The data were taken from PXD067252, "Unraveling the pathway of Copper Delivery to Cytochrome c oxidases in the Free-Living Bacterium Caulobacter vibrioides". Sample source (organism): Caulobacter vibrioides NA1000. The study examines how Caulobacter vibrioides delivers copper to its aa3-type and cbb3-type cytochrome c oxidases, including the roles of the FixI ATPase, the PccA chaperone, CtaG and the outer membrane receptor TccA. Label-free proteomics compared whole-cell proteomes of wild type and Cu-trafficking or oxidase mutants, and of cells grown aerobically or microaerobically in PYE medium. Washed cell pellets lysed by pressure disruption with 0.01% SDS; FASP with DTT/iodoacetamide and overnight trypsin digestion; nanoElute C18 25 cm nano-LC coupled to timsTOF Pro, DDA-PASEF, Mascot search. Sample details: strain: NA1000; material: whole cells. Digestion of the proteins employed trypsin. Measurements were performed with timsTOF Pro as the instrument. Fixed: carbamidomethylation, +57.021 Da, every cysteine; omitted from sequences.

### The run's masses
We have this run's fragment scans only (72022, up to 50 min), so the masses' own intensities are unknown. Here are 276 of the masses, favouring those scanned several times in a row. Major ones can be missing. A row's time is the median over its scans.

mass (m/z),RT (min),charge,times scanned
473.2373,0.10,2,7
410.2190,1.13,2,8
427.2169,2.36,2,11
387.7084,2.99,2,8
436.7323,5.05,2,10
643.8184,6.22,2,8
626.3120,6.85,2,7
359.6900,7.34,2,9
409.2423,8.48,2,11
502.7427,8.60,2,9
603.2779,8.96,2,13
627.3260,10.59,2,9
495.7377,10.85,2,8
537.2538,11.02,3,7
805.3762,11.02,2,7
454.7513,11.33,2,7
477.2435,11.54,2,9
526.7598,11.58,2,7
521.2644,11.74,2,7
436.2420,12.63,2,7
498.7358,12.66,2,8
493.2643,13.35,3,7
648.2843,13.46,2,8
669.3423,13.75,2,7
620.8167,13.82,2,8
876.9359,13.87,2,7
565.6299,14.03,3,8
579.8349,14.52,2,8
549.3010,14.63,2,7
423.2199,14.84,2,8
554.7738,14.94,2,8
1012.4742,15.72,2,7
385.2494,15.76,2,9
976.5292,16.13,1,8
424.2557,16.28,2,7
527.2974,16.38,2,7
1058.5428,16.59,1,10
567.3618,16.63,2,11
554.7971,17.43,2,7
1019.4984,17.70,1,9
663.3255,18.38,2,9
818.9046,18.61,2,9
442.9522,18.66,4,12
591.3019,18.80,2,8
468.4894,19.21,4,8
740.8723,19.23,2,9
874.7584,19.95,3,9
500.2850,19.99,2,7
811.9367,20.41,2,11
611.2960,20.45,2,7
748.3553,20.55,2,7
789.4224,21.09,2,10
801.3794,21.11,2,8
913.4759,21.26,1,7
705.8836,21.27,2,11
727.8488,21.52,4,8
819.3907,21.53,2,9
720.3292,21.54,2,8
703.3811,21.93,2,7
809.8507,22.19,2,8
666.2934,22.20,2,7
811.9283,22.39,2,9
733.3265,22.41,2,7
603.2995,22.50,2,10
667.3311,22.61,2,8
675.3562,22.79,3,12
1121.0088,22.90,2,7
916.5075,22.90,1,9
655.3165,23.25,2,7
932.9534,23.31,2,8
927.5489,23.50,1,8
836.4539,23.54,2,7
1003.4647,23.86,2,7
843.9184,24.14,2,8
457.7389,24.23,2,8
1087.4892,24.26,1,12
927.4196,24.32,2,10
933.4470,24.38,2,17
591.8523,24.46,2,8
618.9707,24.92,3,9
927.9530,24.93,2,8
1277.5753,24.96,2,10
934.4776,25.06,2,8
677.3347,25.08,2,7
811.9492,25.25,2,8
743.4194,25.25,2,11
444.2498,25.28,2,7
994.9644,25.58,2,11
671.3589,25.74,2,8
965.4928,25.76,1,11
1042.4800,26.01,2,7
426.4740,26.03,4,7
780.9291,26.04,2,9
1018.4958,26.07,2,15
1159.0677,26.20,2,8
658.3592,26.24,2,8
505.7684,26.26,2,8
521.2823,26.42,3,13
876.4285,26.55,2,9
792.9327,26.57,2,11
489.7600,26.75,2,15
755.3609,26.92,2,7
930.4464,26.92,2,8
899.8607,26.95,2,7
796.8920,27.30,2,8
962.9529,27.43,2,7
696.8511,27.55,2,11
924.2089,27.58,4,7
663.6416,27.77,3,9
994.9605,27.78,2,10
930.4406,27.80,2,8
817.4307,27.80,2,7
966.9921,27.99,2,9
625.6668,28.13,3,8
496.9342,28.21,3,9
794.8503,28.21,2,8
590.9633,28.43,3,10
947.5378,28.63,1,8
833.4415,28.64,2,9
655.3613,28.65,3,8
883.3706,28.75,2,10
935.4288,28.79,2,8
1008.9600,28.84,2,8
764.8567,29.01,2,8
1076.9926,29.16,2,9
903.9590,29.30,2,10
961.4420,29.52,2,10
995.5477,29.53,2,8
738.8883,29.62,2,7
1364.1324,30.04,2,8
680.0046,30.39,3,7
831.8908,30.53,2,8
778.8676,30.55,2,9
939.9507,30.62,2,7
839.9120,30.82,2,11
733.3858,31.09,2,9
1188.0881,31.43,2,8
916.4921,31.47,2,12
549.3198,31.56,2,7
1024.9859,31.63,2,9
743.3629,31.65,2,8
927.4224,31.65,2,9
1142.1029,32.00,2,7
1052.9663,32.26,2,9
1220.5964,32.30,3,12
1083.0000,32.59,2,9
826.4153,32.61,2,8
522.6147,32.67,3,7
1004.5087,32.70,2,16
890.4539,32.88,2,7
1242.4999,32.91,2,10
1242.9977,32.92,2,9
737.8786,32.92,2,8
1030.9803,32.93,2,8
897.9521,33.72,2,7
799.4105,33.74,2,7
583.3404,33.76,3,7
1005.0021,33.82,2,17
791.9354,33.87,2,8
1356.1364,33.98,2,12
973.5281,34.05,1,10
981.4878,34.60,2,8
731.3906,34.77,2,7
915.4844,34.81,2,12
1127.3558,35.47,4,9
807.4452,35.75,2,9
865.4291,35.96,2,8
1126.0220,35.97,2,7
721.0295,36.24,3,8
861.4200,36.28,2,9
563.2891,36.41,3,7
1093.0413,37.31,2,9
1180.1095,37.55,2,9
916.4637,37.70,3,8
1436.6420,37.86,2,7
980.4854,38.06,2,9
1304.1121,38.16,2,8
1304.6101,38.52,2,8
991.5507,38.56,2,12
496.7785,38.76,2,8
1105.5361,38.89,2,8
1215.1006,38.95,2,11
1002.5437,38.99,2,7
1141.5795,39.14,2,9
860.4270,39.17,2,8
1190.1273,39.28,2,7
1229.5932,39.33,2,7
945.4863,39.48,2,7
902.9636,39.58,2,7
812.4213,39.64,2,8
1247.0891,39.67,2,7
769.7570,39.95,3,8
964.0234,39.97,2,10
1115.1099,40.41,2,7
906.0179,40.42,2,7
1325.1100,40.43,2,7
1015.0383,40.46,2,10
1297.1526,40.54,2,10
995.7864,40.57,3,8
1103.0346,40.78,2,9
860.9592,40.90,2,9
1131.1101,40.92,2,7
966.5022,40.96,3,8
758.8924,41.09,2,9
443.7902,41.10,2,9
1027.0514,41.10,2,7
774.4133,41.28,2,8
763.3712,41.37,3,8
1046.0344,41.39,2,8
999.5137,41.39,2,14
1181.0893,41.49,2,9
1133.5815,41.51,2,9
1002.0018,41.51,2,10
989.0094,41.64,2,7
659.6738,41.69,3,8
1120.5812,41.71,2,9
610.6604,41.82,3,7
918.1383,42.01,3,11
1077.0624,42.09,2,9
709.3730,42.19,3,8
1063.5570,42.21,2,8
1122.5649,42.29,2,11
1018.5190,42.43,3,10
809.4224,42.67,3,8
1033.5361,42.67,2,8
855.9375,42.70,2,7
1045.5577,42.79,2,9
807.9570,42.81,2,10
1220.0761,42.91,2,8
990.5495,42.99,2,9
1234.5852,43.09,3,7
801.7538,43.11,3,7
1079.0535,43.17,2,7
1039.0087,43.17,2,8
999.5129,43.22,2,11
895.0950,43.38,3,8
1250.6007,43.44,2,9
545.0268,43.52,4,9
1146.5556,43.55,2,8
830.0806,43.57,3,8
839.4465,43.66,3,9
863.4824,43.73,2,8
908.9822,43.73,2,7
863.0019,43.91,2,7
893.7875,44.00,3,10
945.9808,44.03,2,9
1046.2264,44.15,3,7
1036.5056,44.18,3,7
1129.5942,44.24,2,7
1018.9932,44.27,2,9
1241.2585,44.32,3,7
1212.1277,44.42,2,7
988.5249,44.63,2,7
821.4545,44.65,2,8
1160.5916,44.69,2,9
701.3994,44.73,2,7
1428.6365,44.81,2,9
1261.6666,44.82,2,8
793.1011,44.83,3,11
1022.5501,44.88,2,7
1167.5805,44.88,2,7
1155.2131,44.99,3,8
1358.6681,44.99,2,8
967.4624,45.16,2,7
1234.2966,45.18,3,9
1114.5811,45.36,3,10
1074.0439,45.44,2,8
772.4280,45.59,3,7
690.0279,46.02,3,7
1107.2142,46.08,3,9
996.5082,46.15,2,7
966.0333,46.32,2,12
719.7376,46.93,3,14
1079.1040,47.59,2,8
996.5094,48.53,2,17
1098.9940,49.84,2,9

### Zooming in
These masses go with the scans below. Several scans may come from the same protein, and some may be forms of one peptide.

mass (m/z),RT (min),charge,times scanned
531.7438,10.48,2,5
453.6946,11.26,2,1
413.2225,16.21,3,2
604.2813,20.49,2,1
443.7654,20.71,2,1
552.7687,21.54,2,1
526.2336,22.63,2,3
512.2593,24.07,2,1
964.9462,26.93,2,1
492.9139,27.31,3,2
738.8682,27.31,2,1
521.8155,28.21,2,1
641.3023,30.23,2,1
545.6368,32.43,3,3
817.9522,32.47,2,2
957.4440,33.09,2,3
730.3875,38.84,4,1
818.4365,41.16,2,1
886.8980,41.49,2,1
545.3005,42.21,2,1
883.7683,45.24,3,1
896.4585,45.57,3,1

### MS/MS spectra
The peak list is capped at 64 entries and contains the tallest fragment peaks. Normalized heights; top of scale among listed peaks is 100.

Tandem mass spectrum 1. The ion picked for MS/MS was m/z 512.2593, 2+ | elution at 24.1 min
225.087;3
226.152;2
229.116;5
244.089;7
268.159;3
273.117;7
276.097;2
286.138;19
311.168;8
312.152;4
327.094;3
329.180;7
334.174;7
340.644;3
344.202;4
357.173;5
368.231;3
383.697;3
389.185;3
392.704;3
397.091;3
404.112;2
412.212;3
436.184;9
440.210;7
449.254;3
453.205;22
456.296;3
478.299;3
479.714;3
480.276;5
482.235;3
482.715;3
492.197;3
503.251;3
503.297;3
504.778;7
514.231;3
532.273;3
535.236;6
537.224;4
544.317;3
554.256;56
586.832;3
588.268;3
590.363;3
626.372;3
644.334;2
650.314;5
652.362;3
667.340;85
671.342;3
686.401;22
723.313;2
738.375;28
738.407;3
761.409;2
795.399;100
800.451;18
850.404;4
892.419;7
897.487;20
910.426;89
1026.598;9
Candidate peptides:
  IDGALTYDR (high, 99%)
Protein: Imidazolonepropionase related amidohydrolase (CCNA_02050, A0A0H3C824)
What each peak is: 795.399 [y(7)], 910.426 [y(8)], 667.340 [y(5)], 554.256 [y(4)], 738.375 [y(6)], 453.205 [y(3)], 286.138 [b(3)], 436.184 [y(3)-NH3], 334.174 [y(5)²⁺], 329.180 [a(4)], 273.117 [y(2)-NH3], 892.419 [y(8)-H2O], 357.173 [b(4)], 229.116 [b(2)], 650.314 [y(5)-NH3], 537.224 [y(4)-NH3], 503.251 [precursor-H2O²⁺]

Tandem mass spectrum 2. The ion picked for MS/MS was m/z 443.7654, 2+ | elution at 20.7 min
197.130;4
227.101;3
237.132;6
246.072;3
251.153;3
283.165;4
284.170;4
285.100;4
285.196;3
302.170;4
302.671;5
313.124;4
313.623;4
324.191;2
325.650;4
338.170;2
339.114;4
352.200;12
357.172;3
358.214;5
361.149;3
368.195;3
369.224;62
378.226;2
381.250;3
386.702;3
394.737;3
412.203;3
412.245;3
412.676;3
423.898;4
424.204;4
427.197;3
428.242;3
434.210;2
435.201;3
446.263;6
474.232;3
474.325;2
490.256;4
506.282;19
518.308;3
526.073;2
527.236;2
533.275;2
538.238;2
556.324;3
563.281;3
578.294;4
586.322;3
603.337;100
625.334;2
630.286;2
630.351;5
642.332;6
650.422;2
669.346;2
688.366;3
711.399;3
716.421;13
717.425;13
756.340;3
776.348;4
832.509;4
Candidate peptides:
  AVLPHPPR (fairly high, 95%)
Protein: Cobaltochelatase subunit CobT (CCNA_00708, A0A0H3C7M1)
What each peak is: 603.337 [y(5)], 369.224 [y(3)], 506.282 [y(4)], 716.421 [y(6)], 352.200 [y(3)-NH3], 302.170 [y(5)²⁺], 381.250 [b(4)], 518.308 [b(5)]

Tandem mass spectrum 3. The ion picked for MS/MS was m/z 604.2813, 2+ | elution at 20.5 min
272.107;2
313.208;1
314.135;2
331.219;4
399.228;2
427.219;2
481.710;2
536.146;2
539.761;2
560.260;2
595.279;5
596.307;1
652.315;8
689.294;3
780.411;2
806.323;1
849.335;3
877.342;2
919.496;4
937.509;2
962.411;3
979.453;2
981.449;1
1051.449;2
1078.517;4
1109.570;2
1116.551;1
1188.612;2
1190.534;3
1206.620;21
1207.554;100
Candidate peptides:
  EVLCEMDRR (fairly high, 90%)
Protein: Multifunctional fatty acid oxidation complex subunit alpha FadJ (fadJ, A0A0H3CEI3)
What each peak is: 1207.554 [precursor], 595.279 [precursor-H2O²⁺], 331.219 [y(2)], 1078.517 [y(8)], 849.335 [y(6)-NH3], 962.411 [y(7)-NH3], 689.294 [y(5)-NH3], 539.761 [y(8)²⁺], 560.260 [y(4)-NH3], 481.710 [y(7)-NH3²⁺], 877.342 [b(7)], 979.453 [y(7)], 313.208 [y(2)-H2O]

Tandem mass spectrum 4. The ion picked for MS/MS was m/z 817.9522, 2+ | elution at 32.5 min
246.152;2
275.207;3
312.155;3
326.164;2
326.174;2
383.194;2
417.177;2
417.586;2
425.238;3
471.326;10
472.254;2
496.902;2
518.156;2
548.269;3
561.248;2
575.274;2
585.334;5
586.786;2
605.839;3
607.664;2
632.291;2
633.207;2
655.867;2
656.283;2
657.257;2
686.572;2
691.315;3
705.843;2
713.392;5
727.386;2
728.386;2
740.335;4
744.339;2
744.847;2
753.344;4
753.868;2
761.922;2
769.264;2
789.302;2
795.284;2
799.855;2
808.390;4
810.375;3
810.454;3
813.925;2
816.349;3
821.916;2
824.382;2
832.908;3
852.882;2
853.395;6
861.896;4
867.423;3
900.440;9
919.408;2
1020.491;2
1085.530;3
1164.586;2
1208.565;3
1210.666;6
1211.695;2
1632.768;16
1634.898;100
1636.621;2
Candidate peptides:
  IPDVPDDTPTIPVKK (fairly high, 90%)
Protein: Multifunctional fatty acid oxidation complex subunit alpha FadJ (fadJ, A0A0H3CEI3)
What each peak is: 1634.898 [precursor], 471.326 [y(4)], 853.395 [b(8)], 1210.666 [y(11)], 425.238 [b(4)], 275.207 [y(2)], 605.839 [y(11)²⁺], 326.174 [b(3)], 1164.586 [b(11)]

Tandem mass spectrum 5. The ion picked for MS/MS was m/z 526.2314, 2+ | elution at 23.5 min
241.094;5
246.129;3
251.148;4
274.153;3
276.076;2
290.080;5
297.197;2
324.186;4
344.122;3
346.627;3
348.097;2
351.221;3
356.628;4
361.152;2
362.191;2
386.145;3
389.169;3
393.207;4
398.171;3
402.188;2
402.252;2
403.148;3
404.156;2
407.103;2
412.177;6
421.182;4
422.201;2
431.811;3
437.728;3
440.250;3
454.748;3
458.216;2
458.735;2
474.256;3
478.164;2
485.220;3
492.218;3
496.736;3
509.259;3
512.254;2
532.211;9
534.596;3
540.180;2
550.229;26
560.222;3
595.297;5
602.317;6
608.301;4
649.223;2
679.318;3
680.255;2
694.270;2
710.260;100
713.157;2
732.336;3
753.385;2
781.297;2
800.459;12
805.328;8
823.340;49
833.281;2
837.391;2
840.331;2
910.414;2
Candidate peptides:
  EVLCEMDR (high, 99%)
Protein: Multifunctional fatty acid oxidation complex subunit alpha FadJ (fadJ, A0A0H3CEI3)
What each peak is: 710.260 [y(5)], 823.340 [y(6)], 550.229 [y(4)], 532.211 [y(4)-H2O], 805.328 [y(6)-H2O], 412.177 [y(6)²⁺], 290.080 [int CE], 421.182 [y(3)], 324.186 [b(3)-H2O], 346.627 [y(5)-H2O²⁺], 404.156 [y(3)-NH3]

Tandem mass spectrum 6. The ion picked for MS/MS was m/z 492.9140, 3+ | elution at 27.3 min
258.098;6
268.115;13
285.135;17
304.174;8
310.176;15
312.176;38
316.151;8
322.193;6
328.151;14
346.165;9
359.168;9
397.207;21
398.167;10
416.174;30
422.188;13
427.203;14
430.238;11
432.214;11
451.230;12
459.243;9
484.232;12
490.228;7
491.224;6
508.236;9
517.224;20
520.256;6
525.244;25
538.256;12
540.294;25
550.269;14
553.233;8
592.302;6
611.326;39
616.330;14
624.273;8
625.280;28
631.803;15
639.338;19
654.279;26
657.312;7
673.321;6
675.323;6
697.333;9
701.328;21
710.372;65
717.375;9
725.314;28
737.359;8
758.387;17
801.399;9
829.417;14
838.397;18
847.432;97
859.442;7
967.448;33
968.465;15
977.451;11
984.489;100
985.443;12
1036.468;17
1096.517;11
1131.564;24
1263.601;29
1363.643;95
Candidate peptides:
  ITMFHHAIESYK (high, 99%)
Protein: Imidazolonepropionase related amidohydrolase (CCNA_02050, A0A0H3C824)
What each peak is: 984.489 [y(8)], 847.432 [y(7)], 1363.643 [y(11)], 710.372 [y(6)], 416.174 [int MFH], 1131.564 [y(9)], 397.207 [y(3)], 517.224 [int TMFH], 639.338 [y(5)], 838.397 [b(7)], 285.135 [int FH], 631.803 [y(10)²⁺], 310.176 [y(2)], 829.417 [y(7)-H2O], 484.232 [y(8)-NH3²⁺], 451.230 [int HAIE], 459.243 [int HHAI], 346.165 [int HHA], 508.236 [y(4)-H2O], 553.233 [int MFHH], 673.321 [y(11)-H2O²⁺]
Likely interfering peptide: TKSDIATFAIDHR (3+, m/z 492.26): 312.176 [y(2)], 427.203 [y(3)], 611.326 [y(5)], 616.330 [b(6)], 717.375 [b(7)], 859.442 [y(7)]

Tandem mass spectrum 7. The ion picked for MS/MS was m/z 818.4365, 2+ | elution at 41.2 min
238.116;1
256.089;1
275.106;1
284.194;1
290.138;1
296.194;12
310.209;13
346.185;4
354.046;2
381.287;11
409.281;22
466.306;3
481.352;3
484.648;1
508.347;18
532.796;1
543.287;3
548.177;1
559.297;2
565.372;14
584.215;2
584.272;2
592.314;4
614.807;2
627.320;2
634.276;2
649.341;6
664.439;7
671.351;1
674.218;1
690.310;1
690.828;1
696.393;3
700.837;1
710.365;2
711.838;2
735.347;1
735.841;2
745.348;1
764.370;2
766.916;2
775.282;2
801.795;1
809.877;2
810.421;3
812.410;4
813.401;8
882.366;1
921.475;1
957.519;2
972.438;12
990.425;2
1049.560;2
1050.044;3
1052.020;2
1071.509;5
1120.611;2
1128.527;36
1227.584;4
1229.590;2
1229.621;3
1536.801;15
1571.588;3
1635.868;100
Candidate peptides:
  VPVLVGVCYGFVGNR (high, 99%)
Protein: Multifunctional fatty acid oxidation complex subunit alpha FadJ (fadJ, A0A0H3CEI3)
What each peak is: 1635.868 [precursor], 1128.527 [y(10)], 409.281 [b(4)], 508.347 [b(5)], 1536.801 [y(14)], 565.372 [b(6)], 296.194 [b(3)], 972.438 [y(8)], 381.287 [a(4)], 664.439 [b(7)], 649.341 [y(6)], 1071.509 [y(9)], 812.410 [y(7)], 592.314 [y(5)], 1227.584 [y(11)], 346.185 [y(3)], 466.306 [int PVLVG]

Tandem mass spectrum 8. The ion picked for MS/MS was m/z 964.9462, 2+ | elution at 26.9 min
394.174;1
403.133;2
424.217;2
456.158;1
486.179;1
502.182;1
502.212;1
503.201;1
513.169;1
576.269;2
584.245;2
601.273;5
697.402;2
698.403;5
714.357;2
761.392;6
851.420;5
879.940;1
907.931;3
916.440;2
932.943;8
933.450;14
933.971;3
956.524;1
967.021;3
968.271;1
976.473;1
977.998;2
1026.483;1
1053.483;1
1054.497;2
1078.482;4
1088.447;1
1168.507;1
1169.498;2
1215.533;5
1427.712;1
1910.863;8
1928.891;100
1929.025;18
Candidate peptides:
  NGACVVIHSDDPIM(ox)TQR (high, 99%)
Protein: Imidazolonepropionase related amidohydrolase (CCNA_02050, A0A0H3C824)
What each peak is: 1928.891 [precursor], 761.392 [y(6)], 601.273 [b(6)], 1215.533 [y(10)], 851.420 [b(8)], 1078.482 [y(9)], 907.931 [y(16)²⁺], 697.402 [y(6)-CH4SO], 584.245 [b(6)-NH3], 403.133 [b(4)], 714.357 [b(7)], 1168.507 [b(11)], 1427.712 [y(12)], 502.212 [b(5)], 1053.483 [b(10)]

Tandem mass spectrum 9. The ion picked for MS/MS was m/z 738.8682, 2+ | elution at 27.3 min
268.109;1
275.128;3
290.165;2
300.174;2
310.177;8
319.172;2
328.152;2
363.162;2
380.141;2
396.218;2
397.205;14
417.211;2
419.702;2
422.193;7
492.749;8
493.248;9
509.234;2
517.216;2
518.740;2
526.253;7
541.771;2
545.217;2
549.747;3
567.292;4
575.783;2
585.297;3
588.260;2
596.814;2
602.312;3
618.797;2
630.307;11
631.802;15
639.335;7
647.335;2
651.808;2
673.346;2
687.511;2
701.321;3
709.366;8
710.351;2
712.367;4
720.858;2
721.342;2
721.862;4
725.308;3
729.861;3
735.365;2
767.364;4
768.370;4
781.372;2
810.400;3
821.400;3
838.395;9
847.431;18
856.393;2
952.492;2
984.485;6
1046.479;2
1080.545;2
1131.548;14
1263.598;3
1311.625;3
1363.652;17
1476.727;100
Same neutral mass as scan 6, at another charge and at about the same time. The peaks in common include scan 6's y(2), y(3), y(5), y(7), y(8), y(9), y(10)²⁺ and y(11).
Candidate peptides:
  ITMFHHAIESYK (high, 99%)
Protein: Imidazolonepropionase related amidohydrolase (CCNA_02050, A0A0H3C824)
What each peak is: 1476.727 [precursor], 847.431 [y(7)], 1363.652 [y(11)], 631.802 [y(10)²⁺], 397.205 [y(3)], 1131.548 [y(9)], 630.307 [b(5)], 493.248 [b(4)], 838.395 [b(7)], 310.177 [y(2)], 492.749 [y(8)²⁺], 526.253 [y(4)], 422.193 [int FHH], 639.335 [y(5)], 984.485 [y(8)], 767.364 [b(6)], 602.312 [a(5)], 729.861 [precursor-H2O²⁺], 419.702 [b(7)²⁺], 1080.545 [b(9)]

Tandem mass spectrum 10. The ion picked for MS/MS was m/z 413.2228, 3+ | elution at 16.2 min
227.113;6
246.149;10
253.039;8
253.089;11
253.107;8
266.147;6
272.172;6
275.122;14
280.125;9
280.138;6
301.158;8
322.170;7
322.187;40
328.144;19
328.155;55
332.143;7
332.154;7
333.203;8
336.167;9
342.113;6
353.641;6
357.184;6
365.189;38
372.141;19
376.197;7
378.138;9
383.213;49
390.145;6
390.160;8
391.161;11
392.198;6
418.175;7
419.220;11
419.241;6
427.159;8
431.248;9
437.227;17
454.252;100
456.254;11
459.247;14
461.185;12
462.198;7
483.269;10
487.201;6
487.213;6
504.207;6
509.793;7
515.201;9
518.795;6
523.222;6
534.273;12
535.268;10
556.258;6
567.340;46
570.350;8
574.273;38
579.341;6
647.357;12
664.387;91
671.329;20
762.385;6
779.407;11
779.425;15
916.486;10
Candidate peptides:
  LAHHDPLAHAR (high, 99%)
Protein: Cobaltochelatase subunit CobT (CCNA_00708, A0A0H3C7M1)
What each peak is: 454.252 [y(4)], 664.387 [y(6)], 383.213 [y(3)], 567.340 [y(5)], 322.187 [b(3)], 574.273 [b(5)], 671.329 [b(6)], 437.227 [y(4)-NH3], 779.425 [y(7)], 459.247 [b(4)], 647.357 [y(6)-NH3], 419.220 [b(8)-H2O²⁺], 916.486 [y(8)], 336.167 [b(6)²⁺], 556.258 [b(5)-H2O], 762.385 [y(7)-NH3], 419.241 [int PLAH], 280.138 [int AHA]

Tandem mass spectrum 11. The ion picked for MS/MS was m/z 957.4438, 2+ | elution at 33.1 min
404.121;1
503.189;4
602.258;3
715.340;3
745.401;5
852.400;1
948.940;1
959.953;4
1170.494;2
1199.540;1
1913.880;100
Candidate peptides:
  N(deam)GACVVIHSDDPIMTQR (fairly high, 85%)
Protein: Imidazolonepropionase related amidohydrolase (CCNA_02050, A0A0H3C824)
What each peak is: 1913.880 [precursor], 745.401 [y(6)], 503.189 [b(5)], 602.258 [b(6)], 715.340 [b(7)], 404.121 [b(4)], 852.400 [b(8)], 1199.540 [y(10)]

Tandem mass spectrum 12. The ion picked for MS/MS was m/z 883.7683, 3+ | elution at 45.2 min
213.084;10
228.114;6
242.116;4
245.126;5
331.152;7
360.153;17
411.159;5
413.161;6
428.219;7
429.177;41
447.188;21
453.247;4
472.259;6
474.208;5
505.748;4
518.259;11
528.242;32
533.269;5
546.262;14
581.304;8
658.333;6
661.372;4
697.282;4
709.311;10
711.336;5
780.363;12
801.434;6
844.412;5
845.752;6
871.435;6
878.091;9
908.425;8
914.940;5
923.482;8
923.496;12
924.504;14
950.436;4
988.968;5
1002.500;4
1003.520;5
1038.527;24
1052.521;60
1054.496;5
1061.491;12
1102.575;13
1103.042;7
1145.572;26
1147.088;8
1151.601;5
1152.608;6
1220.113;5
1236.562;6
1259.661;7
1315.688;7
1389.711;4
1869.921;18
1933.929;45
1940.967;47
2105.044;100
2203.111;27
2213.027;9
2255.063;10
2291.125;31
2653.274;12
Candidate peptides:
  DPFSVYAQAEQVYIDGALTYDRK (high, 99%)
Protein: Imidazolonepropionase related amidohydrolase (CCNA_02050, A0A0H3C824)
What each peak is: 1052.521 [y(18)²⁺], 1940.967 [y(17)], 429.177 [b(4)-H2O], 528.242 [b(5)-H2O], 2203.111 [y(19)], 1145.572 [y(20)²⁺], 1038.527 [y(9)], 447.188 [b(4)], 1869.921 [y(16)], 360.153 [b(3)], 546.262 [b(5)], 780.363 [b(7)], 923.496 [y(8)], 518.259 [a(5)], 213.084 [b(2)], 709.311 [b(6)], 878.091 [precursor-NH3³⁺], 908.425 [b(8)], 581.304 [y(4)], 871.435 [y(15)²⁺], 1236.562 [b(11)], 1152.608 [y(10)+i], 245.126 [int PF], 1151.601 [y(10)], 453.247 [y(8)-H2O²⁺]

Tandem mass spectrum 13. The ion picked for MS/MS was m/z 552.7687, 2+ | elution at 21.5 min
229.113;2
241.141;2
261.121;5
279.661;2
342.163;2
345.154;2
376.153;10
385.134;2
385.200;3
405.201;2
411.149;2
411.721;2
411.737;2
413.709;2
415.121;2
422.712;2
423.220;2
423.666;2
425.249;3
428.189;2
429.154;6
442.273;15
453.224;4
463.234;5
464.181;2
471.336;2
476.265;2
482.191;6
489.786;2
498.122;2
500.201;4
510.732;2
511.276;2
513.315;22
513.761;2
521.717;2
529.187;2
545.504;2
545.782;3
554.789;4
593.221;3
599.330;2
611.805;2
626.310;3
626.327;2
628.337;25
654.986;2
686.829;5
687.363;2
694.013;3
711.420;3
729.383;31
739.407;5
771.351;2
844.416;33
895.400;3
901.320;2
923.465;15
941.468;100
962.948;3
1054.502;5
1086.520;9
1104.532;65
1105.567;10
Candidate peptides:
  YPDTDAPAVR (high, 99%)
Protein: ABC transporter, ATP-binding protein cydD (cydD, A0A0H3C5L2)
What each peak is: 941.468 [y(9)], 1104.532 [precursor], 844.416 [y(8)], 729.383 [y(7)], 628.337 [y(6)], 513.315 [y(5)], 442.273 [y(4)], 923.465 [y(9)-H2O], 376.153 [b(3)], 261.121 [b(2)], 500.201 [int PDTDA], 425.249 [y(4)-NH3], 422.712 [y(8)²⁺], 413.709 [y(8)-H2O²⁺]

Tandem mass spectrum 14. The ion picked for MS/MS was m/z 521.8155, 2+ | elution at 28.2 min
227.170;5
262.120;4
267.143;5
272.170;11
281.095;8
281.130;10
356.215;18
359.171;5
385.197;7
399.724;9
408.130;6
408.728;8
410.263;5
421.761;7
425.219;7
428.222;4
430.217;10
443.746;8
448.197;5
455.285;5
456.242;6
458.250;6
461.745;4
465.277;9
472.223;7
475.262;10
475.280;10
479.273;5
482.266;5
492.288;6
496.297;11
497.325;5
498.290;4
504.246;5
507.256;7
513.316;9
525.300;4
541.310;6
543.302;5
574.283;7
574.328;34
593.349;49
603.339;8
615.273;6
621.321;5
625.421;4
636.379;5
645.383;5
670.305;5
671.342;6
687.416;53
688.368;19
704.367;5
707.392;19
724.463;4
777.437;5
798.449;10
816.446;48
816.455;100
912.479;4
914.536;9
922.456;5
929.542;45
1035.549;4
Candidate peptides:
  LLELVRGDK (high, 99%)
Protein: Multifunctional fatty acid oxidation complex subunit alpha FadJ (fadJ, A0A0H3CEI3)
What each peak is: 816.455 [y(7)], 687.416 [y(6)], 929.542 [y(8)], 574.328 [y(5)], 356.215 [b(3)], 798.449 [y(7)-H2O], 475.262 [y(4)], 399.724 [y(7)-H2O²⁺], 465.277 [y(8)²⁺], 408.728 [y(7)²⁺], 455.285 [int LELV], 724.463 [b(6)], 428.222 [int VRGD]

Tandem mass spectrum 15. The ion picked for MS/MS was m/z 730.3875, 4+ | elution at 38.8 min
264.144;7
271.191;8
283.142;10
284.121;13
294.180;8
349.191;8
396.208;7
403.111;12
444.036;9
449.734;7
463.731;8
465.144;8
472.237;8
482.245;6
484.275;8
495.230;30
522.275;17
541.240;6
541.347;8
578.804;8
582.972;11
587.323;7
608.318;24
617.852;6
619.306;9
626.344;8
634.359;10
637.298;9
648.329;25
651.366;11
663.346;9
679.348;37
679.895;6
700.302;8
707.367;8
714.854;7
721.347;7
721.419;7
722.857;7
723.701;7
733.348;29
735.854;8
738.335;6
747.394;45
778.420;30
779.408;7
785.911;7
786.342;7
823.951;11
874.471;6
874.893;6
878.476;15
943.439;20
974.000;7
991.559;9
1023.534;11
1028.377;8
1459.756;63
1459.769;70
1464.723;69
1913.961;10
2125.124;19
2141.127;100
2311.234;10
Candidate peptides:
  HGAGTAIAVPANIASKDELQNLVDETRK (fairly high, 90%)
Protein: D-xylose 1-dehydrogenase (CCNA_03172, A0A0H3CCJ8)
What each peak is: 2141.127 [y(19)], 1459.769 [precursor²⁺], 1459.756 [y(12)], 747.394 [y(6)], 679.348 [b(8)], 778.420 [b(9)], 495.230 [b(6)], 648.329 [y(5)], 608.318 [b(7)], 522.275 [b(12)-NH3²⁺], 283.142 [int PAN], 2311.234 [y(21)], 578.804 [b(13)-NH3²⁺], 785.911 [y(13)-NH3²⁺], 587.323 [b(13)²⁺], 779.408 [b(17)-NH3²⁺]

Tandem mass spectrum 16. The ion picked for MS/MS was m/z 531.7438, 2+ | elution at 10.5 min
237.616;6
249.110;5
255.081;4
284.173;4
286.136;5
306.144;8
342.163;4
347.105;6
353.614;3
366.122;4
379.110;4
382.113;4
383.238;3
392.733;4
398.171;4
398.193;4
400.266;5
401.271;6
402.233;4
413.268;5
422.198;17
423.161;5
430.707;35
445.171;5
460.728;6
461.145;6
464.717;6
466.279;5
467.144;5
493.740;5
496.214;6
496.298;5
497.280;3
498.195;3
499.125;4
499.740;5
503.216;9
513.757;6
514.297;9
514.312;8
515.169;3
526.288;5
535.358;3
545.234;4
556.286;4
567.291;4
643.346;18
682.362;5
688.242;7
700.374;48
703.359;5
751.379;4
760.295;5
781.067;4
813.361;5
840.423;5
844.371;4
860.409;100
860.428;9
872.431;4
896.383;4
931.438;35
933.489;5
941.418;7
Candidate peptides:
  MACGENPKR (high, 99%)
Protein: Imidazolonepropionase related amidohydrolase (CCNA_02050, A0A0H3C824)
What each peak is: 860.409 [y(7)], 700.374 [y(6)], 931.438 [y(8)], 430.707 [y(7)²⁺], 643.346 [y(5)], 422.198 [y(7)-NH3²⁺], 514.312 [y(4)], 347.105 [int CGE], 461.145 [int CGEN], 496.298 [y(4)-H2O], 400.266 [y(3)], 682.362 [y(6)-H2O], 497.280 [y(4)-NH3], 383.238 [y(3)-NH3]

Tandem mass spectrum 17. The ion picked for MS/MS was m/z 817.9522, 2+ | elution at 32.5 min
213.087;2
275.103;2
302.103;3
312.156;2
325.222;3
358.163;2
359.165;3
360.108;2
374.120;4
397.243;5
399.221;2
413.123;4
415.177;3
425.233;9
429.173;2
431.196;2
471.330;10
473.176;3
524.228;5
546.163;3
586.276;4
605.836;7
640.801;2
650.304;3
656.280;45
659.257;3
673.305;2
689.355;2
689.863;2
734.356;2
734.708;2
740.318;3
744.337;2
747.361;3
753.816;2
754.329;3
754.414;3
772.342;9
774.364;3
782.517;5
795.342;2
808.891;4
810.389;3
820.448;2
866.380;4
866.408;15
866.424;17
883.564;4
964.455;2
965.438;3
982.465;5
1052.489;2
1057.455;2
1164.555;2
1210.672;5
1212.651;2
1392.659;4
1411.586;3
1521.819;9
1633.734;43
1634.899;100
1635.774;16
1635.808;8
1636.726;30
Same precursor as scan 4 and at about the same time. Recurring here: scan 4's y(4), y(11) and y(11)²⁺.
Candidate peptides:
  IPDVPDDTPTIPVKK (fairly high, 90%)
Protein: Multifunctional fatty acid oxidation complex subunit alpha FadJ (fadJ, A0A0H3CEI3)
What each peak is: 1634.899 [precursor], 471.330 [y(4)], 1521.819 [y(14)], 605.836 [y(11)²⁺], 782.517 [y(7)], 1210.672 [y(11)], 883.564 [y(8)]

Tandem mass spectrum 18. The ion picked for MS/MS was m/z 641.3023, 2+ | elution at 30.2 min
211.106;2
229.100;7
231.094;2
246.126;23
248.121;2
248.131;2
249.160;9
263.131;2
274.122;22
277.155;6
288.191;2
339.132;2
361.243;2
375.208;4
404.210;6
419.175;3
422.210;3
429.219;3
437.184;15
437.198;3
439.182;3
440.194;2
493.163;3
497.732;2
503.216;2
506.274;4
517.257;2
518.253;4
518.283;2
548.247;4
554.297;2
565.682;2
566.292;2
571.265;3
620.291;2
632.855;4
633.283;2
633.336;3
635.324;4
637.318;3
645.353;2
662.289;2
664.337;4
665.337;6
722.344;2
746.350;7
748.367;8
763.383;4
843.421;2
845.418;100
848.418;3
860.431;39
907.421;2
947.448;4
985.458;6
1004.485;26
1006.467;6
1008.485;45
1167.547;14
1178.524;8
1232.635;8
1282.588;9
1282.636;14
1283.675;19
Candidate peptides:
  CLYPMVNEGAK (high, 99%)
Protein: Multifunctional fatty acid oxidation complex subunit alpha FadJ (fadJ, A0A0H3CEI3)
What each peak is: 845.418 [y(8)], 1008.485 [y(9)], 246.126 [a(2)], 274.122 [b(2)], 437.184 [b(3)], 748.367 [y(7)], 229.100 [int PM], 404.210 [y(4)], 518.253 [y(5)], 419.175 [b(3)-H2O]
Likely interfering peptide: LYGSPQEMSLR (2+, m/z 640.82): 277.155 [b(2)], 506.274 [y(4)], 860.431 [y(7)], 1004.485 [y(9)], 1167.547 [y(10)]

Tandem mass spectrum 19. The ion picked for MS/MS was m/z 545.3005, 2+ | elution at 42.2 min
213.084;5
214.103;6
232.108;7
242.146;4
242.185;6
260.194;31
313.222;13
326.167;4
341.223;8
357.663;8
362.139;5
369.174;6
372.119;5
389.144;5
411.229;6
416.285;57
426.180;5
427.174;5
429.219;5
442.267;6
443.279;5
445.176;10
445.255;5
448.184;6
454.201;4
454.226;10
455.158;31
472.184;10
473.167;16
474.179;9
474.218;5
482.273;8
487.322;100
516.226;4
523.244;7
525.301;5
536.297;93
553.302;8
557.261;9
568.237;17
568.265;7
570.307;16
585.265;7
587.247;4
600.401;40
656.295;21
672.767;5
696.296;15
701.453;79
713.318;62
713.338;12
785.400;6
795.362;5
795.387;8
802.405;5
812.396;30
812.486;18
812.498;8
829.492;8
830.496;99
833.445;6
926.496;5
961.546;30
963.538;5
Candidate peptides:
  QMETLAGVLK (high, 99%)
Protein: Imidazolonepropionase related amidohydrolase (CCNA_02050, A0A0H3C824)
What each peak is: 487.322 [y(5)], 830.496 [y(8)], 536.297 [precursor-H2O²⁺], 701.453 [y(7)], 416.285 [y(4)], 600.401 [y(6)], 260.194 [y(2)], 812.396 [b(8)-H2O], 961.546 [y(9)], 656.295 [b(6)-H2O], 812.486 [y(8)-H2O], 473.167 [b(4)-NH3], 713.338 [b(7)-H2O], 472.184 [b(4)-H2O], 232.108 [a(2)], 585.265 [b(5)-H2O], 242.185 [y(2)-H2O], 372.119 [b(3)-NH3], 389.144 [b(3)]

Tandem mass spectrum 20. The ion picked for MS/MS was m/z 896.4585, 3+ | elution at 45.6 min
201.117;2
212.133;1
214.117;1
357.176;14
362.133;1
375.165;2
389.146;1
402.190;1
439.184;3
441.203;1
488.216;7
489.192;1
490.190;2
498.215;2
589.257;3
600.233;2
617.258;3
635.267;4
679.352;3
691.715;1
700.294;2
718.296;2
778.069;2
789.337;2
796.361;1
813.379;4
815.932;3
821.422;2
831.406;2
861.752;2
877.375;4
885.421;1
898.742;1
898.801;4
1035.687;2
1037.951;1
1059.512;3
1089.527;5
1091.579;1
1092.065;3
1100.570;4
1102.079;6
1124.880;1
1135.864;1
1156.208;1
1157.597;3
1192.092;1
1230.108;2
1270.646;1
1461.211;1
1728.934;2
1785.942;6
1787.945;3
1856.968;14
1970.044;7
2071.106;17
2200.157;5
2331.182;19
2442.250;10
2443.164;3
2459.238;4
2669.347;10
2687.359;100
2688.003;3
Candidate peptides:
  DLQMETLAGVLKGEILVQNHCYR (high, 99%)
Protein: Imidazolonepropionase related amidohydrolase (CCNA_02050, A0A0H3C824)
What each peak is: 2687.359 [precursor], 2331.182 [y(20)], 2071.106 [y(18)], 357.176 [b(3)], 1856.968 [y(16)], 2442.250 [y(21)-NH3], 1970.044 [y(17)], 488.216 [b(4)], 1785.942 [y(15)], 2200.157 [y(19)], 1089.527 [y(8)], 877.375 [y(6)], 813.379 [b(7)-H2O], 635.267 [y(4)], 1100.570 [y(19)²⁺], 2459.238 [y(21)], 617.258 [b(5)], 1157.597 [y(20)-NH3²⁺], 1092.065 [y(19)-NH3²⁺], 439.184 [y(6)²⁺], 718.296 [b(6)], 1728.934 [y(14)], 498.215 [y(3)], 831.406 [b(7)], 1230.108 [y(21)²⁺], 600.233 [b(5)-NH3], 700.294 [b(6)-H2O], 375.165 [y(5)²⁺], 389.146 [int QME], 1091.579 [y(19)-H2O²⁺]

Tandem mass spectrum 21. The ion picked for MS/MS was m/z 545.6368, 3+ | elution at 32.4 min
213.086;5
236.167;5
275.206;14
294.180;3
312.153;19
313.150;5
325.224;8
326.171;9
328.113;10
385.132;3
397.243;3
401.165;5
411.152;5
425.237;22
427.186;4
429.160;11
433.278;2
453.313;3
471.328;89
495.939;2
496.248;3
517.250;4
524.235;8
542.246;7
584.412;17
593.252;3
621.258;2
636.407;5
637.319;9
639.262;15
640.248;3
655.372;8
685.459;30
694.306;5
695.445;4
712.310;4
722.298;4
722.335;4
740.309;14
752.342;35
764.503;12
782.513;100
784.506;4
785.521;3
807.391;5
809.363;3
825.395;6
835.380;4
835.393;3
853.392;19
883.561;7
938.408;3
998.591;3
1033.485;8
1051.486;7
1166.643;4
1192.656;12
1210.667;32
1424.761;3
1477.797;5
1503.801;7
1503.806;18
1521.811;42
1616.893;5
Same neutral mass as scan 4, in a different charge state and at about the same time. Shared peaks include that scan's b(3), b(4), b(8), y(2), y(4) and y(11).
Candidate peptides:
  IPDVPDDTPTIPVKK (high, 99%)
Protein: Multifunctional fatty acid oxidation complex subunit alpha FadJ (fadJ, A0A0H3CEI3)
What each peak is: 782.513 [y(7)], 471.328 [y(4)], 1521.811 [y(14)], 752.342 [b(7)], 1210.667 [y(11)], 685.459 [y(6)], 425.237 [b(4)], 312.153 [int PDV], 853.392 [b(8)], 1503.806 [y(14)-H2O], 584.412 [y(5)], 639.262 [int PDVPDD], 275.206 [y(2)], 1192.656 [y(11)-H2O], 764.503 [y(7)-H2O], 429.160 [int PDDT], 328.113 [int PDD], 637.319 [b(6)], 326.171 [b(3)], 325.224 [int PVK], 655.372 [y(12)²⁺], 524.235 [int PDVPD], 1033.485 [b(10)-H2O], 883.561 [y(8)], 1051.486 [b(10)], 825.395 [a(8)], 236.167 [y(4)²⁺], 636.407 [int PTIPVK], 213.086 [int PD], 835.380 [b(8)-H2O], 1424.761 [y(13)], 397.243 [a(4)], 998.591 [y(9)], 433.278 [y(8)-H2O²⁺]

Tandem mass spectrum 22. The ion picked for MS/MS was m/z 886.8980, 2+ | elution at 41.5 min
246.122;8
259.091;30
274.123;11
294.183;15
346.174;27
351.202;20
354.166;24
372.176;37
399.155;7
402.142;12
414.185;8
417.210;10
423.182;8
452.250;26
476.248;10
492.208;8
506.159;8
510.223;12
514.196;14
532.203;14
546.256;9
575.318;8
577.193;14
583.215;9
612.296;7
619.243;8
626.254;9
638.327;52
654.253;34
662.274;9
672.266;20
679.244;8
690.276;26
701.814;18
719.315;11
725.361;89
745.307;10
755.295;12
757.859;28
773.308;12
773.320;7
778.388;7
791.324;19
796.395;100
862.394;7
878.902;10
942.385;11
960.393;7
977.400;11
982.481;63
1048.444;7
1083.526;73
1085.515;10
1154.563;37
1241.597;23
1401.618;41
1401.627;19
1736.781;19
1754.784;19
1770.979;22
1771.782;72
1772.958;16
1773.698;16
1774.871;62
Candidate peptides:
  EEICSATWASWTGFK (high, 99%)
Protein: Imidazolonepropionase related amidohydrolase (CCNA_02050, A0A0H3C824)
What each peak is: 796.395 [y(7)], 725.361 [y(6)], 1083.526 [y(9)], 982.481 [y(8)], 638.327 [y(5)], 372.176 [b(3)], 1154.563 [y(10)], 259.091 [b(2)], 757.859 [y(13)²⁺], 452.250 [y(4)], 690.276 [b(6)], 354.166 [b(3)-H2O], 1241.597 [y(11)], 351.202 [y(3)], 672.266 [b(6)-H2O], 791.324 [b(7)], 1401.627 [y(12)], 294.183 [y(2)], 532.203 [b(4)], 514.196 [b(4)-H2O], 773.308 [b(7)-H2O], 274.123 [int IC], 977.400 [b(8)], 619.243 [b(5)], 612.296 [y(11)-H2O²⁺], 778.388 [y(7)-H2O], 1048.444 [b(9)]

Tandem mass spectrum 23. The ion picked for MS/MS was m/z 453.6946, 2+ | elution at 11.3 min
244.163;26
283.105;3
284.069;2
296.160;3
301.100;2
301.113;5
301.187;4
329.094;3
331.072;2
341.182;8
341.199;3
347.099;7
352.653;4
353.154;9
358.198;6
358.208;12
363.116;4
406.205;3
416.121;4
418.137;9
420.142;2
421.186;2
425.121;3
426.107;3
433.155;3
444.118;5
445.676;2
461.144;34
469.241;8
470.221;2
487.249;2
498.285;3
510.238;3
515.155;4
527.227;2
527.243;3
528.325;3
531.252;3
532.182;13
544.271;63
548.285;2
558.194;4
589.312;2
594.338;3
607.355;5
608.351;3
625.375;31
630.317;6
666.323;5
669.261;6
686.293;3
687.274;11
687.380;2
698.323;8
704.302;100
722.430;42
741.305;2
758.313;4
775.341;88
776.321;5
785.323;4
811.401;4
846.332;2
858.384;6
Relative to scan 16, this peptide measures about 156.10 Da lighter. Moved by the same mass: that scan's y(3) to 244.163 (y(2) here), y(4) to 358.208 (y(3) here), y(5) to 487.249 (y(4) here), y(6) to 544.271 (y(5) here), y(7) to 704.302 (y(6) here).
Candidate peptides:
  MACGENPK (high, 99%)
Protein: Imidazolonepropionase related amidohydrolase (CCNA_02050, A0A0H3C824)
What each peak is: 704.302 [y(6)], 775.341 [y(7)], 544.271 [y(5)], 461.144 [int CGEN], 244.163 [y(2)], 358.208 [y(3)], 687.274 [y(6)-NH3], 418.137 [int ACGE], 341.182 [y(3)-NH3], 469.241 [y(4)-H2O], 347.099 [int CGE], 301.113 [int GEN], 352.653 [y(6)²⁺], 363.116 [b(3)], 758.313 [y(7)-NH3], 283.105 [int GEN-H2O], 686.293 [y(6)-H2O], 329.094 [int CGE-H2O], 527.243 [y(5)-NH3], 470.221 [y(4)-NH3], 420.142 [b(4)], 487.249 [y(4)]

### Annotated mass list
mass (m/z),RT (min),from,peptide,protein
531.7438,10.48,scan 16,MACGENPKR,Imidazolonepropionase related amidohydrolase (A0A0H3C824)
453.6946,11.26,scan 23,MACGENPK,Imidazolonepropionase related amidohydrolase (A0A0H3C824)
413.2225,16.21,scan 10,LAHHDPLAHAR,Cobaltochelatase subunit CobT (A0A0H3C7M1)
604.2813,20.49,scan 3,EVLCEMDRR,fadJ
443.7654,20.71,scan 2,AVLPHPPR,Cobaltochelatase subunit CobT (A0A0H3C7M1)
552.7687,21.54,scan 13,YPDTDAPAVR,cydD
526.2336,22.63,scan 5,EVLCEMDR,fadJ
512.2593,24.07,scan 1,IDGALTYDR,Imidazolonepropionase related amidohydrolase (A0A0H3C824)
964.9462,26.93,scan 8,NGACVVIHSDDPIM(ox)TQR,Imidazolonepropionase related amidohydrolase (A0A0H3C824)
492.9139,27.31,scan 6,ITMFHHAIESYK,Imidazolonepropionase related amidohydrolase (A0A0H3C824)
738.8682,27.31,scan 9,ITMFHHAIESYK,Imidazolonepropionase related amidohydrolase (A0A0H3C824)
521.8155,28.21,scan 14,LLELVRGDK,fadJ
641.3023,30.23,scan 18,CLYPMVNEGAK,fadJ
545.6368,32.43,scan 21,IPDVPDDTPTIPVKK,fadJ
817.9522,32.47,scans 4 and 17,IPDVPDDTPTIPVKK,fadJ
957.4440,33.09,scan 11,N(deam)GACVVIHSDDPIMTQR,Imidazolonepropionase related amidohydrolase (A0A0H3C824)
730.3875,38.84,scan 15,HGAGTAIAVPANIASKDELQNLVDETRK,D-xylose 1-dehydrogenase (A0A0H3CCJ8)
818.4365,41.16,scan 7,VPVLVGVCYGFVGNR,fadJ
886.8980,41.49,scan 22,EEICSATWASWTGFK,Imidazolonepropionase related amidohydrolase (A0A0H3C824)
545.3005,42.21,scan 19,QMETLAGVLK,Imidazolonepropionase related amidohydrolase (A0A0H3C824)
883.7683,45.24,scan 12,DPFSVYAQAEQVYIDGALTYDRK,Imidazolonepropionase related amidohydrolase (A0A0H3C824)
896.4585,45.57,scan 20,DLQMETLAGVLKGEILVQNHCYR,Imidazolonepropionase related amidohydrolase (A0A0H3C824)

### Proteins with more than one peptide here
- Scans 1, 6, 8, 9, 11, 12, 16, 19, 20, 22 and 23: 9 peptides of Imidazolonepropionase related amidohydrolase (CCNA_02050, A0A0H3C824). These scans cover residues 221-229, 281-303, 321-332, 340-354, 371-387 and 446-468 of its 489 residues.
- Scans 2 and 10: 2 peptides of Cobaltochelatase subunit CobT (CCNA_00708, A0A0H3C7M1). These scans cover residues 45-52 and 73-83 of its 642 residues.
- Scans 3, 4, 5, 7, 14, 17, 18 and 21: 6 peptides of Multifunctional fatty acid oxidation complex subunit alpha FadJ (fadJ, A0A0H3CEI3). These scans cover residues 292-306, 451-459, 478-492, 552-560 and 610-620 of its 696 residues.